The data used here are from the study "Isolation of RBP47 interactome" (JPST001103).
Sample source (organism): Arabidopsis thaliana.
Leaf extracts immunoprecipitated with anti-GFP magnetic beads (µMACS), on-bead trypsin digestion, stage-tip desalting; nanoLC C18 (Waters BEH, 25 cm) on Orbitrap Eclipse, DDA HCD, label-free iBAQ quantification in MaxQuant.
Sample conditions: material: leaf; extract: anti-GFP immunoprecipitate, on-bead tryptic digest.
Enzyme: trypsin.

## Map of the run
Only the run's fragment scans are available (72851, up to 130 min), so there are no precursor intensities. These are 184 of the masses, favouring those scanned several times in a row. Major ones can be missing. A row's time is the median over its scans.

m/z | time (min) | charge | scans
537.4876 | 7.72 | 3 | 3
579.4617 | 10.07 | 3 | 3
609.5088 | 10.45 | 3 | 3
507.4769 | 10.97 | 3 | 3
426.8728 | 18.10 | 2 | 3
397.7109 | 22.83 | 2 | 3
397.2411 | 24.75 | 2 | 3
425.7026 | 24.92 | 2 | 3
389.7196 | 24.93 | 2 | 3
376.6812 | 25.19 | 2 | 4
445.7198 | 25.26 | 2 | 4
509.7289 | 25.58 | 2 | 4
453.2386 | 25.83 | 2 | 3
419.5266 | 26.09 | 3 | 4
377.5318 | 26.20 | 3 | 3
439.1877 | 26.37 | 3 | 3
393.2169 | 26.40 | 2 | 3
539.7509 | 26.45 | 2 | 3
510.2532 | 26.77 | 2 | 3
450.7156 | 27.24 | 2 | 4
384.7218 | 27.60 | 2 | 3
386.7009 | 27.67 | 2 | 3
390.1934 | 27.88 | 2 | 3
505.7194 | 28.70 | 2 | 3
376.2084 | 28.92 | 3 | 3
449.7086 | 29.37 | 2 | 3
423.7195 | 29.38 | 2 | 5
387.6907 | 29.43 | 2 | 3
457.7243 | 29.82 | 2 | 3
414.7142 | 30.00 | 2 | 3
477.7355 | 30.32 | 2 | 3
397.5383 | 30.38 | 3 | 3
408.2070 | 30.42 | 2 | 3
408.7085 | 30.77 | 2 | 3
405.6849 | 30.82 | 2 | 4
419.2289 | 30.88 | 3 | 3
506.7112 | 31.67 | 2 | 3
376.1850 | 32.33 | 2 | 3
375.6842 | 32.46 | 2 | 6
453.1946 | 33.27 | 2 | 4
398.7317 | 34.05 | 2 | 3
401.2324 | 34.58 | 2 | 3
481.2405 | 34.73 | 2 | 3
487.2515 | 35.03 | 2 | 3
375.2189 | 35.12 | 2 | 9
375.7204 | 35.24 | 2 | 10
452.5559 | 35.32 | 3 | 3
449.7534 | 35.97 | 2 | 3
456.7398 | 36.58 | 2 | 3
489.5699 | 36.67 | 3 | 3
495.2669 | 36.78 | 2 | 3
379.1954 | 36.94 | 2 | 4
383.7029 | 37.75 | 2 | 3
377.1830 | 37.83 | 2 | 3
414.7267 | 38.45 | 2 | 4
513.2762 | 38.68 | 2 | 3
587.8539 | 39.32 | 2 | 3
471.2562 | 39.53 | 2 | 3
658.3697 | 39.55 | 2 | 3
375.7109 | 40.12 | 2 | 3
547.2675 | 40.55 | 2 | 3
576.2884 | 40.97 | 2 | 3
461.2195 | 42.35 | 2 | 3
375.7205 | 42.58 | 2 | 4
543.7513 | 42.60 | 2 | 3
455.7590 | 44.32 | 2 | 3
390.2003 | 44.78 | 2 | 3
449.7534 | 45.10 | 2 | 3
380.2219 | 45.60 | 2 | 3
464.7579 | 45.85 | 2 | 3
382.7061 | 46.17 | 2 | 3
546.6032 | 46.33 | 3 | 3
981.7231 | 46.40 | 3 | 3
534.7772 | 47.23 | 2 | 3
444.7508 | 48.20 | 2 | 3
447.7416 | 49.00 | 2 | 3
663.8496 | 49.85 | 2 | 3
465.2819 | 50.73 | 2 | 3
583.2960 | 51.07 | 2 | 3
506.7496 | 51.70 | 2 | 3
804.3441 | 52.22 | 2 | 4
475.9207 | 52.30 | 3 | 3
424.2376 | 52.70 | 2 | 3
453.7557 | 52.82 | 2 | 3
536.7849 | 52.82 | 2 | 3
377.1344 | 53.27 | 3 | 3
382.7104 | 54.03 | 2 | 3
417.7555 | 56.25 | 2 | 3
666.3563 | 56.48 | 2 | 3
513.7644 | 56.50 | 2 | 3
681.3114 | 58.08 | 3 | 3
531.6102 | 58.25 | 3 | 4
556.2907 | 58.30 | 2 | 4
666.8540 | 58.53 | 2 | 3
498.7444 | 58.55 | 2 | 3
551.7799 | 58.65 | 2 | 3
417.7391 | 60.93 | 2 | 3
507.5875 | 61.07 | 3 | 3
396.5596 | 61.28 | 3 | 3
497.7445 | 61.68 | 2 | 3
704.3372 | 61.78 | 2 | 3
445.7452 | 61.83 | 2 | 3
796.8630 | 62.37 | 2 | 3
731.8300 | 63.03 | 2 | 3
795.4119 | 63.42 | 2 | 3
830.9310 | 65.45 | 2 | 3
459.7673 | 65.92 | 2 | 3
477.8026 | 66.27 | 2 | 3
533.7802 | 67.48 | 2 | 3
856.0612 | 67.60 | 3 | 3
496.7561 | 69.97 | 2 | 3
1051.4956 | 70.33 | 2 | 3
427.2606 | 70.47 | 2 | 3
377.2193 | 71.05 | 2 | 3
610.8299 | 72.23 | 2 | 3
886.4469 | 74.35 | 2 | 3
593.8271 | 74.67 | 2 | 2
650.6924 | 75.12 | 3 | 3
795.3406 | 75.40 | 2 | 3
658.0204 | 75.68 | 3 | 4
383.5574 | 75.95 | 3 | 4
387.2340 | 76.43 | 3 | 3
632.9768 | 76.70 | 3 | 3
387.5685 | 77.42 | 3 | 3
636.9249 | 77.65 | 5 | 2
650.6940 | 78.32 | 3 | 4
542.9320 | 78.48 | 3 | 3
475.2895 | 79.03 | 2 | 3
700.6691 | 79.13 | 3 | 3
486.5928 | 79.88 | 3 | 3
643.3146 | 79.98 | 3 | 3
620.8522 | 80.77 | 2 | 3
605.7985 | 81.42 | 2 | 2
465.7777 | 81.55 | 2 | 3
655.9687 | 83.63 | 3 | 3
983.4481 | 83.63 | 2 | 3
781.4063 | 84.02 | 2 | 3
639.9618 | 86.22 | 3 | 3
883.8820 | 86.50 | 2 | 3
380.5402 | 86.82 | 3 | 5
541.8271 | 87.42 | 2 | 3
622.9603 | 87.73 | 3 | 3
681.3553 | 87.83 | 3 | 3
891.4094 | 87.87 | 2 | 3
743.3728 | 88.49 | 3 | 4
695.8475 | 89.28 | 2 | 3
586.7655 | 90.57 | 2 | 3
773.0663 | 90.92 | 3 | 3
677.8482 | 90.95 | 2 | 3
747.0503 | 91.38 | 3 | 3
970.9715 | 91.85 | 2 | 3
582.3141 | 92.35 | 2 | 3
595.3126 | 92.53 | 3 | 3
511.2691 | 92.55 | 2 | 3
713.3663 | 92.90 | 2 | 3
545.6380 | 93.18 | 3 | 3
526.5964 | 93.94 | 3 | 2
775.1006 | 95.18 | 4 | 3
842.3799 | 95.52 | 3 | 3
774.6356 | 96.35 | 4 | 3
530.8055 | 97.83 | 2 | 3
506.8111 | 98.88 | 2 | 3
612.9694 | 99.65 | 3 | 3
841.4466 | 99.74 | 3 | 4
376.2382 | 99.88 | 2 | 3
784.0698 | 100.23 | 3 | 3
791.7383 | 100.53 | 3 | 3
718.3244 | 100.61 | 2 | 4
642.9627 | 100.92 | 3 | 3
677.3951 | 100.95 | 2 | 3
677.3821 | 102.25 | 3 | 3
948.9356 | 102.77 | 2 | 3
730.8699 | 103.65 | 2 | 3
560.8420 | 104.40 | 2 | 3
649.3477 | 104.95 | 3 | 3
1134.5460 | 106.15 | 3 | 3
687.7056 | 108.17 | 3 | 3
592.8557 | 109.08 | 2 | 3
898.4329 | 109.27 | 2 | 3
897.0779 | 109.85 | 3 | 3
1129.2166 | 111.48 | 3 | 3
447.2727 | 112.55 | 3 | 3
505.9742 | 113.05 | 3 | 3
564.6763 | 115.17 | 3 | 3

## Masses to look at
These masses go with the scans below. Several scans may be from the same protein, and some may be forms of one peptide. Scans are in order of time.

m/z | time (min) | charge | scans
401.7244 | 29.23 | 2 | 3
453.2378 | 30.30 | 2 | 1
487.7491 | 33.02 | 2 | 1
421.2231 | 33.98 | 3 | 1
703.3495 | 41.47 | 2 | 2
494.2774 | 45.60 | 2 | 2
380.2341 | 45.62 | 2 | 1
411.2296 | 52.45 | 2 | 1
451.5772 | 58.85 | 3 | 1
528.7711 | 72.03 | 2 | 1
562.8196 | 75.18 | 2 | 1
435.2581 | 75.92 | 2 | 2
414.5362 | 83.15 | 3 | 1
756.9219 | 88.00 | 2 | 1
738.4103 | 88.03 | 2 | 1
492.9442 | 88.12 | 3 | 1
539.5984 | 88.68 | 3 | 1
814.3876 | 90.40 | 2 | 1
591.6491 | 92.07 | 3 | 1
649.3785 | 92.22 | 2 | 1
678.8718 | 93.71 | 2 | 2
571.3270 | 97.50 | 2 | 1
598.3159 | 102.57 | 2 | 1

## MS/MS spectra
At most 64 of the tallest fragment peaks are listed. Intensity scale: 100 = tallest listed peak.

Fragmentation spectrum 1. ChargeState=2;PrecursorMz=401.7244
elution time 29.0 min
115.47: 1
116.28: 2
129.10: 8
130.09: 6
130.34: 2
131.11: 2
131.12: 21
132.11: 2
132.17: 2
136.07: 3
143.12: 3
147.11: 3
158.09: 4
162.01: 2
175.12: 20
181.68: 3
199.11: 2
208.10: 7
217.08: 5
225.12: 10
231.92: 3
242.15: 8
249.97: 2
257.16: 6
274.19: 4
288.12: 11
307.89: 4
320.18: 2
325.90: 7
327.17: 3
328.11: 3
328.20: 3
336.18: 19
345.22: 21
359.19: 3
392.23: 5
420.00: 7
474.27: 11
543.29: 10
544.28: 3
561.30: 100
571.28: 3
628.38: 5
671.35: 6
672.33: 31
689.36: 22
Ions assigned: 175.12 (y1+ +R), 274.19 (y2+ +V), 345.22 (y3+ +A), 474.27 (y4+ +E), 561.30 (y5+ +S), 689.36 (y6+ +Q), 242.15 (b2+ +LQ), 158.09 (y1-NH3+), 257.16 (y2-NH3+), 328.20 (y3-NH3+), 543.29 (y5-H2O+), 544.28 (y5-NH3+), 671.35 (y6-H2O+), 672.33 (y6-NH3+), 336.18 (y6-H2O++), 225.12 (b2-NH3+), 217.08 (int. SE), 288.12 (int. SEA)
Proposed peptide: LQSEAVR
Match confidence: 99%
Close rivals: nothing close

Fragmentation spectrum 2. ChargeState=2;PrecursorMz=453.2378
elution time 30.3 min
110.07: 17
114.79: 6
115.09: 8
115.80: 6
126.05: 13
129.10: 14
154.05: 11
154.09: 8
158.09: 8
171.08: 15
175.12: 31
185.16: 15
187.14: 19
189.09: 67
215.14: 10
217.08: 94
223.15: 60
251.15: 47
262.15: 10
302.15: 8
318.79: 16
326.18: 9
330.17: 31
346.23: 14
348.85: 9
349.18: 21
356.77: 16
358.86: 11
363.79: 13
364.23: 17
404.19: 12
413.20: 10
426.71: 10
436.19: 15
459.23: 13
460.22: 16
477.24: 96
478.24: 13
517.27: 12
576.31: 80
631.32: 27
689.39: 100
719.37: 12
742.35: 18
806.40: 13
Ions assigned: 175.12 (y1+ +R), 262.15 (y2+ +S), 349.18 (y3+ +S), 477.24 (y4+ +Q), 576.31 (y5+ +V), 689.39 (y6+ +L), 217.08 (b2+ +SE), 330.17 (b3+ +L), 158.09 (y1-NH3+), 459.23 (y4-H2O+), 460.22 (y4-NH3+), 189.09 (a2+)
Proposed peptide: SELVQSSR
Match confidence: 99%
Close rivals: nothing close

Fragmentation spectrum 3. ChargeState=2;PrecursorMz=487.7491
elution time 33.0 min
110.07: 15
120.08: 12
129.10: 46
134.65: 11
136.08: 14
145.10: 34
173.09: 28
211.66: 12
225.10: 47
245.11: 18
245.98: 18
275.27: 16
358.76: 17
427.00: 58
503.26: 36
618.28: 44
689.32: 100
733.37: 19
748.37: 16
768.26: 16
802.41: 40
Ions assigned: 503.26 (y4+), 618.28 (y5+ +D), 689.32 (y6+ +A), 802.41 (y7+ +I), 173.09 (b2+ +TA), 145.10 (a2+)
Proposed peptide: TAIADAEQR
Match confidence: 99%
Close rivals: nothing close

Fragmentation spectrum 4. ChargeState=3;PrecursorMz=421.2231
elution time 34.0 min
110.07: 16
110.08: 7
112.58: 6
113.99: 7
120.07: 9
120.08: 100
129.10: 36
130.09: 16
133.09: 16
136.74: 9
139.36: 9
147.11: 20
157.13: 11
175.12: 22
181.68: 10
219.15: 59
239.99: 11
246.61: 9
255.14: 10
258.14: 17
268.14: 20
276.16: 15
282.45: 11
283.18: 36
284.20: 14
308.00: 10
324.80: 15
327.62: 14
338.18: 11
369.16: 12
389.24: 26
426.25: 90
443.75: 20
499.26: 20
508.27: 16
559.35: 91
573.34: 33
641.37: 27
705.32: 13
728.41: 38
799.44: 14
Ions assigned: 175.12 (y1+ +R), 426.25 (y4+ +PGP), 641.37 (y6+ +SK), 728.41 (y7+ +S), 799.44 (y8+ +A), 443.75 (y9++ +S), 508.27 (y10++ +E), 255.14 (y2-NH3+), 499.26 (y10-H2O++), 219.15 (a2+), 283.18 (int. KPG), 120.08 (imm F)
Proposed peptide: FVESASSKPGPR
Match confidence: 98%
Close rivals: nothing close

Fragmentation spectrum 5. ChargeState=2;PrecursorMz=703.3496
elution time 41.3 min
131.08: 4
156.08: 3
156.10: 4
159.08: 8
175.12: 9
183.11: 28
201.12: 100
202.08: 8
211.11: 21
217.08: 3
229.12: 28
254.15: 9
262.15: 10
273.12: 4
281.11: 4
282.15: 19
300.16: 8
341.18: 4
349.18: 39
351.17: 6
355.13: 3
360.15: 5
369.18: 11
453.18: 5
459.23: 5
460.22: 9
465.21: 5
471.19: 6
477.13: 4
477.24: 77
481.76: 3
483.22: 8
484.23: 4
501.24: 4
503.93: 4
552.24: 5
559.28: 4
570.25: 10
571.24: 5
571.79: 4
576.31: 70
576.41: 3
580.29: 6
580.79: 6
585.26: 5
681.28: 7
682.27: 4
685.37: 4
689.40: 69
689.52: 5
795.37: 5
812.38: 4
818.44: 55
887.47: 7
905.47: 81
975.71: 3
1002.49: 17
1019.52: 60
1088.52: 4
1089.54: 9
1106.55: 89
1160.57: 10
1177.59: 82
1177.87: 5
Against scan 2, the neutral mass is about 500.22 Da heavier. Shared peaks include that scan's y1+, y2+, y3+, y4+, y5+ and y6+.
Ions assigned: 175.12 (y1+ +R), 262.15 (y2+ +S), 349.18 (y3+ +S), 477.24 (y4+ +Q), 576.31 (y5+ +V), 689.40 (y6+ +L), 818.44 (y7+ +E), 905.47 (y8+ +S), 1019.52 (y9+ +N), 1106.55 (y10+ +S), 1177.59 (y11+ +A), 229.12 (b2+ +EV), 300.16 (b3+ +A), 459.23 (y4-H2O+), 460.22 (y4-NH3+), 887.47 (y8-H2O+), 1002.49 (y9-NH3+), 580.29 (y11-H2O++), 211.11 (b2-H2O+), 282.15 (b3-H2O+), 369.18 (b4-H2O+), 483.22 (b5-H2O+), 570.25 (b6-H2O+), 571.24 (b6-NH3+), 812.38 (b8-H2O+), 201.12 (a2+), 131.08 (int. AS-CO), 159.08 (int. AS), 202.08 (int. SN), 217.08 (int. SE), 273.12 (int. ASN), 360.15 (int. ASNS), 580.79 (y11-H2O++ isotope)
Proposed peptide: EVASNSELVQSSR
Match confidence: 99%
Close rivals: nothing close

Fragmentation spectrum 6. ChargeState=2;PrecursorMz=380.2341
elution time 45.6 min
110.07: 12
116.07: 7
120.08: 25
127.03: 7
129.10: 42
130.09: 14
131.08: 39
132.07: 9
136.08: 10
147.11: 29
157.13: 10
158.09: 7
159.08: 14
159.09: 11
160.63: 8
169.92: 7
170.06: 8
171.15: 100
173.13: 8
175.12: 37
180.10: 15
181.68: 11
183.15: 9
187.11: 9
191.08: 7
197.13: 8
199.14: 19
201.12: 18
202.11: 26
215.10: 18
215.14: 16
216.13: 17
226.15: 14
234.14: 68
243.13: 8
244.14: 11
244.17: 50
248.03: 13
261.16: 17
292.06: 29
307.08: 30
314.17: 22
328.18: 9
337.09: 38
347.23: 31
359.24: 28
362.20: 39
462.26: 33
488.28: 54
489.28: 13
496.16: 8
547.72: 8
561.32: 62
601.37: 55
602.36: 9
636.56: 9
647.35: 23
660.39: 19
Ions assigned: 147.11 (y1+ +K), 347.23 (y3+ +SL), 462.26 (y4+ +D), 561.32 (y5+ +V), 660.39 (y6+ +V), 199.14 (b2+ +VV), 129.10 (y1-H2O+), 130.09 (y1-NH3+), 171.15 (a2+), 314.17 (int. VVD)
Proposed peptide: VVVDSLK
Match confidence: 80%
Close rivals: nothing close

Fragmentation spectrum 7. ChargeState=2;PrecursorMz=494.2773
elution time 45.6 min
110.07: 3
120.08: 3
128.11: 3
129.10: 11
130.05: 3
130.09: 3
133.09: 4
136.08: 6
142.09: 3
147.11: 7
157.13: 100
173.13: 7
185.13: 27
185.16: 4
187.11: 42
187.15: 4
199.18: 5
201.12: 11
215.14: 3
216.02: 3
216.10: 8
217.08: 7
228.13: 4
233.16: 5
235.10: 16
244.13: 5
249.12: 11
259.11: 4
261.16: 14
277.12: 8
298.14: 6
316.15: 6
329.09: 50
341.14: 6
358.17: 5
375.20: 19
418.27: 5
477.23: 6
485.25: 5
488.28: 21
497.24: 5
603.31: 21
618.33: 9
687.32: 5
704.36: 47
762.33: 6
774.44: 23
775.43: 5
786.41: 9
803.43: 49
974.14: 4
Ions assigned: 147.11 (y1+ +K), 261.16 (y2+ +N), 375.20 (y3+ +N), 488.28 (y4+ +L), 603.31 (y5+ +D), 704.36 (y6+ +T), 803.43 (y7+ +V), 185.13 (b2+ +AI), 129.10 (y1-H2O+), 130.09 (y1-NH3+), 244.13 (y2-NH3+), 358.17 (y3-NH3+), 687.32 (y6-NH3+), 786.41 (y7-NH3+), 157.13 (a2+), 173.13 (int. VT-CO), 201.12 (int. VT), 217.08 (int. TD), 228.13 (int. LN), 298.14 (int. VTD-H2O), 316.15 (int. VTD)
Proposed peptide: AIVTDLNNK
Match confidence: 99%
Close rivals: nothing close

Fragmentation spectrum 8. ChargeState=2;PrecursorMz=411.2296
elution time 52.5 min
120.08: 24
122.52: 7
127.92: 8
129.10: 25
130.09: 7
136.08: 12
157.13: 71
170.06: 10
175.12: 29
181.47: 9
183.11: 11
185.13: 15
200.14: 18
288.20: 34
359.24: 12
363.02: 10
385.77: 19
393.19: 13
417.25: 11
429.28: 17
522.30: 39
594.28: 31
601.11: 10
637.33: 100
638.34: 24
Ions assigned: 175.12 (y1+ +R), 288.20 (y2+ +I), 359.24 (y3+ +A), 522.30 (y4+ +Y), 637.33 (y5+ +D), 185.13 (b2+ +AL), 157.13 (a2+), 136.08 (imm Y)
Proposed peptide: ALDYAIR
Match confidence: 99%
Close rivals: nothing close

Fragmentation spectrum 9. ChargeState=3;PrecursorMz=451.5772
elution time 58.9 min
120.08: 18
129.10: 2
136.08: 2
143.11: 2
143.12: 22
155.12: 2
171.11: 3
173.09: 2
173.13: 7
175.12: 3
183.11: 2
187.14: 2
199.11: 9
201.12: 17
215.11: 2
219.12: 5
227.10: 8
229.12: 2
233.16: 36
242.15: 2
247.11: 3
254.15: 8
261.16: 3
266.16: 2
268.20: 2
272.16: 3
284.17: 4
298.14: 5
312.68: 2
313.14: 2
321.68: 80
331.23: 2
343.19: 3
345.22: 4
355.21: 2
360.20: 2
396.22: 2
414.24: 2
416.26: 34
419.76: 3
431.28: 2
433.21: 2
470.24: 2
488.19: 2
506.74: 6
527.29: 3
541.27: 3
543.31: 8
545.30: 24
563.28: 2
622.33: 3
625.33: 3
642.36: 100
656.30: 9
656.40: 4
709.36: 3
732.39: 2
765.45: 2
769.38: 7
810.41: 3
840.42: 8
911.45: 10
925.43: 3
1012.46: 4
Ions assigned: 284.17 (y2+ +HK), 355.21 (y3+ +A), 470.24 (y4+ +D), 541.27 (y5+ +A), 656.30 (y6+ +D), 769.38 (y7+ +I), 840.42 (y8+ +A), 911.45 (y9+ +A), 171.11 (b2+ +GI), 242.15 (b3+ +A), 343.19 (b4+ +T), 129.10 (y1-H2O+), 266.16 (y2-H2O+), 143.12 (a2+)
Proposed peptide: GIATVAAIDADAHK
Match confidence: 90%
Close rivals: nothing close

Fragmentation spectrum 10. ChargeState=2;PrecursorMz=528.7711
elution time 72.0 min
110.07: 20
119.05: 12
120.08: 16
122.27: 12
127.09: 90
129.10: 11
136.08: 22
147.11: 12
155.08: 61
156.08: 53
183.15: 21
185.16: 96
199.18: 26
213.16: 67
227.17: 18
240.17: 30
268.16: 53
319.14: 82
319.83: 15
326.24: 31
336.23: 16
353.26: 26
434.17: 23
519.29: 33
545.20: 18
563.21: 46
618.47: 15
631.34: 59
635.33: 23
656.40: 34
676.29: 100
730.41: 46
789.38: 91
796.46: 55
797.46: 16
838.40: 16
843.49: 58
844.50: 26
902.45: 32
Ions assigned: 156.08 (y1+ +H), 319.14 (y2+ +Y), 434.17 (y3+ +D), 563.21 (y4+ +E), 676.29 (y5+ +L), 789.38 (y6+ +L), 902.45 (y7+ +I), 155.08 (b2+ +GP), 268.16 (b3+ +I), 545.20 (y4-H2O+), 127.09 (a2+), 240.17 (a3+), 199.18 (int. IL-CO), 227.17 (int. IL), 110.07 (imm H), 136.08 (imm Y)
Proposed peptide: GPILLEDYH
Match confidence: 99%
Close rivals: nothing close

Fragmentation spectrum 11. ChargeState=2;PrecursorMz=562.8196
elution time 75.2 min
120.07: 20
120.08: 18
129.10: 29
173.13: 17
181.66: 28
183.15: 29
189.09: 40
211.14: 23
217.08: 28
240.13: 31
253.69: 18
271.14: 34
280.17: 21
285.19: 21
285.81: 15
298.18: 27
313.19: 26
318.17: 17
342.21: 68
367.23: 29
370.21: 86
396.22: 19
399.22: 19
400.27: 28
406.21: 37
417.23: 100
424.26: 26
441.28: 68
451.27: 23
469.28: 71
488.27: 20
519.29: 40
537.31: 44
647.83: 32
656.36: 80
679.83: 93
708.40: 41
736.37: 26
Ions assigned: 120.07 (y1+ +T), 417.23 (y4+ +PSI), 488.27 (y5+ +A), 656.36 (y7+ +PA), 313.19 (b4+), 370.21 (b5+ +G), 469.28 (b6+ +V), 708.40 (b9+ +PAA), 399.22 (y4-H2O+), 451.27 (b6-H2O+), 129.10 (a2+), 285.19 (a4+), 342.21 (a5+), 441.28 (a6+), 240.13 (int. PAA), 271.14 (int. GGVG), 280.17 (int. PSI-H2O), 298.18 (int. PSI), 537.31 (int. PAAPSI)
Proposed peptide: VGGVGVPAAPSIT
Match confidence: 99%
Close rivals: nothing close

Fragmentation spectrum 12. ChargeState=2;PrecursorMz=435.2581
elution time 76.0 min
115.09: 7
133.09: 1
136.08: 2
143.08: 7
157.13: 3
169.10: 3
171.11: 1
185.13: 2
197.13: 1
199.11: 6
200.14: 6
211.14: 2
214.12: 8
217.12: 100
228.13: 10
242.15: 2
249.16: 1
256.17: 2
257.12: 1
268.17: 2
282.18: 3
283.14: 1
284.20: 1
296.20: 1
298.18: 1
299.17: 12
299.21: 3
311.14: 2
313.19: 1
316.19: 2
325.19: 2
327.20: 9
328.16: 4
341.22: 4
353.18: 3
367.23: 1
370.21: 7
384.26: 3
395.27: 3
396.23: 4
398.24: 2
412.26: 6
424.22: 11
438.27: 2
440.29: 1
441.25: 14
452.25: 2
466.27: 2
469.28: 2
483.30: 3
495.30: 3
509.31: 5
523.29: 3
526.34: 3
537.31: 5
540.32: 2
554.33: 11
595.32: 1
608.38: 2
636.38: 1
Ions assigned: none
Proposed peptide: unassigned

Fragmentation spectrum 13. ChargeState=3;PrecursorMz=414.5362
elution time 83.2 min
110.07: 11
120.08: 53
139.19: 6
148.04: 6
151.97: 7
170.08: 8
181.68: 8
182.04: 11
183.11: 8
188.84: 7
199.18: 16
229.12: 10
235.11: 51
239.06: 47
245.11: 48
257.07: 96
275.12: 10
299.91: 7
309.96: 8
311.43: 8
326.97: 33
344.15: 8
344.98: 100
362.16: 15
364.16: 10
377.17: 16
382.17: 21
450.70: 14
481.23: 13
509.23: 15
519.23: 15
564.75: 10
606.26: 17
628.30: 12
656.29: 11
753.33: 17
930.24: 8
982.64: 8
Ions assigned: 245.11 (y2+ +PE), 382.17 (y3+ +H), 519.23 (y4+ +H), 606.26 (y5+ +S), 753.33 (y6+ +F), 377.17 (y6++), 450.70 (y7++ +F), 564.75 (y9++ +LD), 364.16 (y3-H2O+), 199.18 (a2+), 344.15 (int. SHH-H2O), 362.16 (int. SHH), 509.23 (int. FSHH), 110.07 (imm H), 120.08 (imm F)
Proposed peptide: ILDFFSHHPE
Match confidence: 99%
Close rivals: nothing close

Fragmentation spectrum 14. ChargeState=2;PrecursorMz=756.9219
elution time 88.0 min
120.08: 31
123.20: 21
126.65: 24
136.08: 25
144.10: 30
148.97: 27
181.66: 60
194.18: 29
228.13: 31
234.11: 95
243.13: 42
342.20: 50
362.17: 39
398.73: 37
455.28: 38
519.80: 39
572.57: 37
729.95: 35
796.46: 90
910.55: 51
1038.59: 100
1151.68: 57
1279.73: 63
Ions assigned: 234.11 (y2+ +SQ), 362.17 (y3+ +Q), 796.46 (b7+), 398.73 (b7++), 455.28 (b8++ +I), 1038.59 (b9+ +E), 519.80 (b9++), 1151.68 (b10+ +L), 1279.73 (b11+ +Q), 243.13 (int. LE)
Proposed peptide: RVLQGLEIELQSQ
Match confidence: 85%
Close rivals: nothing close

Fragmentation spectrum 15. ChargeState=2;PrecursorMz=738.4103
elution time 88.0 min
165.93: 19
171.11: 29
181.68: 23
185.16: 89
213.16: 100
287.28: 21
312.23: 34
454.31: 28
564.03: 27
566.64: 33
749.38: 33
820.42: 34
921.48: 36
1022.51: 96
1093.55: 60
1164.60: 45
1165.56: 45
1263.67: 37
Ions assigned: 749.38 (y7+), 820.42 (y8+ +A), 921.48 (y9+ +T), 1022.51 (y10+ +T), 1093.55 (y11+ +A), 1164.60 (y12+ +A), 1263.67 (y13+ +V), 213.16 (b2+ +LV), 312.23 (b3+ +V), 454.31 (b5+ +AA), 185.16 (a2+), 171.11 (int. VA)
Proposed peptide: LVVAATTASALMEAK
Match confidence: 99%
Close rivals: nothing close

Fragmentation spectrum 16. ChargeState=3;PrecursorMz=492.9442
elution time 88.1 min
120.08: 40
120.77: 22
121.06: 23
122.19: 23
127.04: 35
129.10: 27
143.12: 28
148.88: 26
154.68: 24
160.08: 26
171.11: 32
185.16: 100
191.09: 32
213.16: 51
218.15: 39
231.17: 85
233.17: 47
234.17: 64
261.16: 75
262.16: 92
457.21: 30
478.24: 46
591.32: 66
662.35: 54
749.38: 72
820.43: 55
Ions assigned: 218.15 (y2+ +AK), 478.24 (y4+ +ME), 591.32 (y5+ +L), 662.35 (y6+ +A), 749.38 (y7+ +S), 820.43 (y8+ +A), 213.16 (b2+ +LV), 129.10 (y1-H2O+), 185.16 (a2+)
Proposed peptide: LVVAATTASALMEAK isolated at M+1
Match confidence: 99%
Close rivals: nothing close

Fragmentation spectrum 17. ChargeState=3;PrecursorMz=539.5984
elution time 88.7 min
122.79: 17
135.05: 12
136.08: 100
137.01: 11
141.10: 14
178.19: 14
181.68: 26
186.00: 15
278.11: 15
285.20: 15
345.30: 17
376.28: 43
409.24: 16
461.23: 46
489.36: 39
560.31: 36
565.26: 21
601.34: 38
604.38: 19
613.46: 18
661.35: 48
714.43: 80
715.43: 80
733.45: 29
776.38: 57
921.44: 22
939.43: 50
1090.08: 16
Ions assigned: 461.23 (y4+), 560.31 (y5+ +V), 661.35 (y6+ +T), 776.38 (y7+ +D), 939.43 (y8+ +Y), 565.26 (b6+), 921.44 (y8-H2O+), 278.11 (int. GYG), 136.08 (imm Y)
Proposed peptide: SSGYGLIYDTVENAK
Match confidence: 90%
Close rivals: nothing close

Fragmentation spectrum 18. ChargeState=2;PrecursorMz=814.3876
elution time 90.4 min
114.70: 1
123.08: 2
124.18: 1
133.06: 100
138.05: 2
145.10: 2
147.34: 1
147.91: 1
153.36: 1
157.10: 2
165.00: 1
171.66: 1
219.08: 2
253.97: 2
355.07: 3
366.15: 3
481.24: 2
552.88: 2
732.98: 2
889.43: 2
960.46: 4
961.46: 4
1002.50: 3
Ions assigned: 889.43 (y8+), 1002.50 (y9+ +I), 219.08 (b2+ +AM(ox)), 366.15 (b3+ +F)
Proposed peptide: AM(ox)FLM(ox)IDVDENVAK
Match confidence: 70%
Close rivals: nothing close

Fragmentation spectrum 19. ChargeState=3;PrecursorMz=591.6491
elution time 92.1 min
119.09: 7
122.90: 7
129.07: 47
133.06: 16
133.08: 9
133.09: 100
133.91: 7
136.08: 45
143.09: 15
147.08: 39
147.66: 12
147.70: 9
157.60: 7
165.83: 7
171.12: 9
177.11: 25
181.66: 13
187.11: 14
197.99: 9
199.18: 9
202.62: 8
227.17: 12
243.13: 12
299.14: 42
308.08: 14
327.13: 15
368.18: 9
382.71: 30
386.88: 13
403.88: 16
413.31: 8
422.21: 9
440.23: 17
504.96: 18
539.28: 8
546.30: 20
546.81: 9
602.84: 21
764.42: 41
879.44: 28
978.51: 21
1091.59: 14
Ions assigned: 764.42 (y7+), 382.71 (y7++), 879.44 (y8+ +D), 440.23 (y8++), 978.51 (y9+ +V), 1091.59 (y10+ +L), 546.30 (y10++), 602.84 (y11++ +I), 327.13 (b2+ +YY), 299.14 (a2+), 422.21 (int. HNAV), 136.08 (imm Y)
Proposed peptide: YYEIILVDPAHNAVR
Match confidence: 90%
Close rivals: nothing close

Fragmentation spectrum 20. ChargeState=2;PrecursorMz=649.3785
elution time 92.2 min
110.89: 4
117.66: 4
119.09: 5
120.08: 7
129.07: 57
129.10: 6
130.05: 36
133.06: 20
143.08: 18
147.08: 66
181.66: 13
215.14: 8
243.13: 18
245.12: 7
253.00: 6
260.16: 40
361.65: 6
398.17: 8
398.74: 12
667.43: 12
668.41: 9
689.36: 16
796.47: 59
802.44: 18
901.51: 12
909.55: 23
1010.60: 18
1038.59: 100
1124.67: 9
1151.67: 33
Relative to scan 14, the neutral mass is about 215.09 Da lighter. Shared peaks include that scan's b7+, b7++, b9+ and b10+.
Ions assigned: 147.08 (y1+ +Q), 260.16 (y2+ +L), 667.43 (b6+), 796.47 (b7+ +E), 398.74 (b7++), 909.55 (b8+ +I), 1038.59 (b9+ +E), 1151.67 (b10+ +L), 130.05 (y1-NH3+), 243.13 (y2-NH3+), 1010.60 (a9+)
Proposed peptide: RVLQGLEIELQ
Match confidence: 99%
Close rivals: nothing close

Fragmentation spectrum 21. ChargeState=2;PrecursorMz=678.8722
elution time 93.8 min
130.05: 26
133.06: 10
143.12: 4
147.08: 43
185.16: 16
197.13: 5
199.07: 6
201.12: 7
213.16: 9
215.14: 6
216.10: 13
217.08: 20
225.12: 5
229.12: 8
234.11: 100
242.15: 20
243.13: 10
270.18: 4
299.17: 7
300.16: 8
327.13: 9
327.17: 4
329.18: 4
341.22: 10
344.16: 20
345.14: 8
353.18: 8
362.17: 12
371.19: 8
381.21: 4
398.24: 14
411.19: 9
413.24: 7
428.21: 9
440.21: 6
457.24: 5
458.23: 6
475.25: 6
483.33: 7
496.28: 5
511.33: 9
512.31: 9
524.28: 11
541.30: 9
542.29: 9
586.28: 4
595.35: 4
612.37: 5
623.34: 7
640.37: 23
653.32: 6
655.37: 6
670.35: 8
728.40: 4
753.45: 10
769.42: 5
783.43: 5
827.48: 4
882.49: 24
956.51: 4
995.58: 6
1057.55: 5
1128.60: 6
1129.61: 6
Compared with scan 14, this peptide measures about 156.10 Da lighter. Recurring here: scan 14's y2+ and y3+. Moved by the same mass: that scan's b7+ to 640.37 (b6+ here), b9+ to 882.49 (b8+ here), b10+ to 995.58 (b9+ here).
Ions assigned: 147.08 (y1+ +Q), 234.11 (y2+ +S), 362.17 (y3+ +Q), 475.25 (y4+ +L), 213.16 (b2+ +VL), 341.22 (b3+ +Q), 398.24 (b4+ +G), 511.33 (b5+ +L), 640.37 (b6+ +E), 753.45 (b7+ +I), 882.49 (b8+ +E), 995.58 (b9+ +L), 130.05 (y1-NH3+), 216.10 (y2-H2O+), 217.08 (y2-NH3+), 344.16 (y3-H2O+), 345.14 (y3-NH3+), 457.24 (y4-H2O+), 458.23 (y4-NH3+), 586.28 (y5-H2O+), 381.21 (b4-NH3+), 623.34 (b6-NH3+), 185.16 (a2+), 483.33 (a5+), 612.37 (a6+), 670.35 (precursor-NH3++), 215.14 (int. LE-CO), 225.12 (int. LE-H2O), 242.15 (int. LQ), 243.13 (int. LE), 299.17 (int. LQG), 300.16 (int. GLE), 329.18 (int. LQS), 353.18 (int. ELQ-H2O), 371.19 (int. ELQ), 428.21 (int. QGLE)
Proposed peptide: VLQGLEIELQSQ
Match confidence: 99%
Close rivals: nothing close

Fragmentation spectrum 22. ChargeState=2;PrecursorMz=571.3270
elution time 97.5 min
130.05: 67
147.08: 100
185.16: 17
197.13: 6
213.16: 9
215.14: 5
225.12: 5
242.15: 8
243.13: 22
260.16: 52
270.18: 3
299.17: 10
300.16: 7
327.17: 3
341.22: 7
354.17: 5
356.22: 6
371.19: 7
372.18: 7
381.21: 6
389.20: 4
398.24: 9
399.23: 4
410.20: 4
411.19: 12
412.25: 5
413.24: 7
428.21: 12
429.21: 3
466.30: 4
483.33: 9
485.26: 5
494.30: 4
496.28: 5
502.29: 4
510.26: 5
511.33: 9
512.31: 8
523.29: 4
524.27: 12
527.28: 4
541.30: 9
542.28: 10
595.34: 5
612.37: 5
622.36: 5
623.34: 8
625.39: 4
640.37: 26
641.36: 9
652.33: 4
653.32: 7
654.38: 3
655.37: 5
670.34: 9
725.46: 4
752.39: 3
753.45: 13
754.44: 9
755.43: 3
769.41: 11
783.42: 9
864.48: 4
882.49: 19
Against scan 20, this peptide measures about 156.10 Da lighter. The peaks in common include that scan's y1+ and y2+. Moved by the same mass: scan 20's b6+ to 511.33 (b5+ here), b7+ to 640.37 (b6+ here), b8+ to 753.45 (b7+ here), b9+ to 882.49 (b8+ here).
Ions assigned: 147.08 (y1+ +Q), 260.16 (y2+ +L), 389.20 (y3+ +E), 502.29 (y4+ +I), 213.16 (b2+ +VL), 341.22 (b3+ +Q), 398.24 (b4+ +G), 511.33 (b5+ +L), 640.37 (b6+ +E), 753.45 (b7+ +I), 882.49 (b8+ +E), 130.05 (y1-NH3+), 242.15 (y2-H2O+), 243.13 (y2-NH3+), 371.19 (y3-H2O+), 372.18 (y3-NH3+), 485.26 (y4-NH3+), 783.42 (y7-H2O+), 381.21 (b4-NH3+), 494.30 (b5-NH3+), 622.36 (b6-H2O+), 623.34 (b6-NH3+), 864.48 (b8-H2O+), 185.16 (a2+), 483.33 (a5+), 612.37 (a6+), 725.46 (a7+), 299.17 (int. LQG), 300.16 (int. GLE), 356.22 (int. LEI), 412.25 (int. LQGL), 413.24 (int. GLEI), 428.21 (int. QGLE)
Proposed peptide: VLQGLEIELQ
Match confidence: 99%
Close rivals: nothing close

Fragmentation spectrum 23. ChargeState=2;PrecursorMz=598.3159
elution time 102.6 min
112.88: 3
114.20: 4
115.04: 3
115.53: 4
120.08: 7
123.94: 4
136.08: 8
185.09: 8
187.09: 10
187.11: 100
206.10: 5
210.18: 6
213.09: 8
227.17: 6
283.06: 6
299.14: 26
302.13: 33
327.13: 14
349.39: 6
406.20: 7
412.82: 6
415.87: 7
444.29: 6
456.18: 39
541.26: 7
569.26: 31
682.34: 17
Relative to scan 19, the neutral mass is about 577.31 Da lighter. The peaks in common include scan 19's b2+. Shifted by that mass: scan 19's y7+ to 187.11 (y2+ here), y8+ to 302.13 (y3+ here).
Ions assigned: 187.11 (y2+ +PA), 302.13 (y3+ +D), 327.13 (b2+ +YY), 456.18 (b3+ +E), 569.26 (b4+ +I), 682.34 (b5+ +I), 299.14 (a2+), 541.26 (a4+), 185.09 (int. DP-CO), 213.09 (int. DP), 227.17 (int. II), 406.20 (int. YEI), 136.08 (imm Y)
Proposed peptide: YYEIILVDPA
Match confidence: 99%
Close rivals: nothing close

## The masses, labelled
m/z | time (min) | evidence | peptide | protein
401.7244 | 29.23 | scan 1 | LQSEAVR | RPL10AB (or a close relative)
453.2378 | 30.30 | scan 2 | SELVQSSR | KRT16 of Homo sapiens (or a close relative), a contaminant
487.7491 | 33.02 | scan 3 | TAIADAEQR | -
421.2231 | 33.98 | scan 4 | FVESASSKPGPR | FFC
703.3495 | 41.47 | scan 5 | EVASNSELVQSSR | KRT16 of Homo sapiens (or a close relative), a contaminant
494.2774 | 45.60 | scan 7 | AIVTDLNNK | RPL4
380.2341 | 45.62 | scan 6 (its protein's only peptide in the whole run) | VVVDSLK (uncertain) | Gb|AAF69708.1 (Q9FLI6), if the peptide is right (rests on one peptide)
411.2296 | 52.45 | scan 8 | ALDYAIR | KLCR1
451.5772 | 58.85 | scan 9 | GIATVAAIDADAHK | PDIL2-2
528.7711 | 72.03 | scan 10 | GPILLEDYH | CAT2 (or a close relative)
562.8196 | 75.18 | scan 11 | VGGVGVPAAPSIT | -
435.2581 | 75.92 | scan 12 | no label | -
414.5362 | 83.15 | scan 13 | ILDFFSHHPE | CAT2 (or a close relative)
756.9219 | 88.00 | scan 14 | RVLQGLEIELQSQ | KRT16 of Homo sapiens (or a close relative), a contaminant
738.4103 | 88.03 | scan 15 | LVVAATTASALMEAK | Expressed protein (Q9SHU9)
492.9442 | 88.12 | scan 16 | LVVAATTASALMEAK isolated at M+1 | Expressed protein (Q9SHU9)
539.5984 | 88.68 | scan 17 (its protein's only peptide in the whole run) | SSGYGLIYDTVENAK | RPS24B (rests on one peptide)
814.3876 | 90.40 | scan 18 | AM(ox)FLM(ox)IDVDENVAK (uncertain) | RPL4, if the peptide is right
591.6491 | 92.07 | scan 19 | YYEIILVDPAHNAVR | RPL15A (or a close relative)
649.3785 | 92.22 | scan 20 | RVLQGLEIELQ | KRT16 of Homo sapiens (or a close relative), a contaminant
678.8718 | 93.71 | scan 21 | VLQGLEIELQSQ | KRT16 of Homo sapiens (or a close relative), a contaminant
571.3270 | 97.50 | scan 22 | VLQGLEIELQ | KRT16 of Homo sapiens (or a close relative), a contaminant
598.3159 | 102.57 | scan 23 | YYEIILVDPA | RPL15A (or a close relative)

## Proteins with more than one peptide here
- Scans 2, 5, 14, 20, 21 and 22: 6 peptides of Keratin, type I cytoskeletal 16 (KRT16, P08779, Homo sapiens), a common contaminant. These scans cover residues 318-330 and 338-350 of its 473 residues.
- Scans 10 and 13: 2 peptides of Catalase-2 (CAT2, P25819). These scans cover residues 38-46 and 172-181 of its 492 residues. Each could also come from a close relative.
- Scans 19 and 23: 2 peptides of Large ribosomal subunit protein eL15z (RPL15A, O23515). These scans cover residues 129-143 of its 204 residues. Each could also come from a close relative.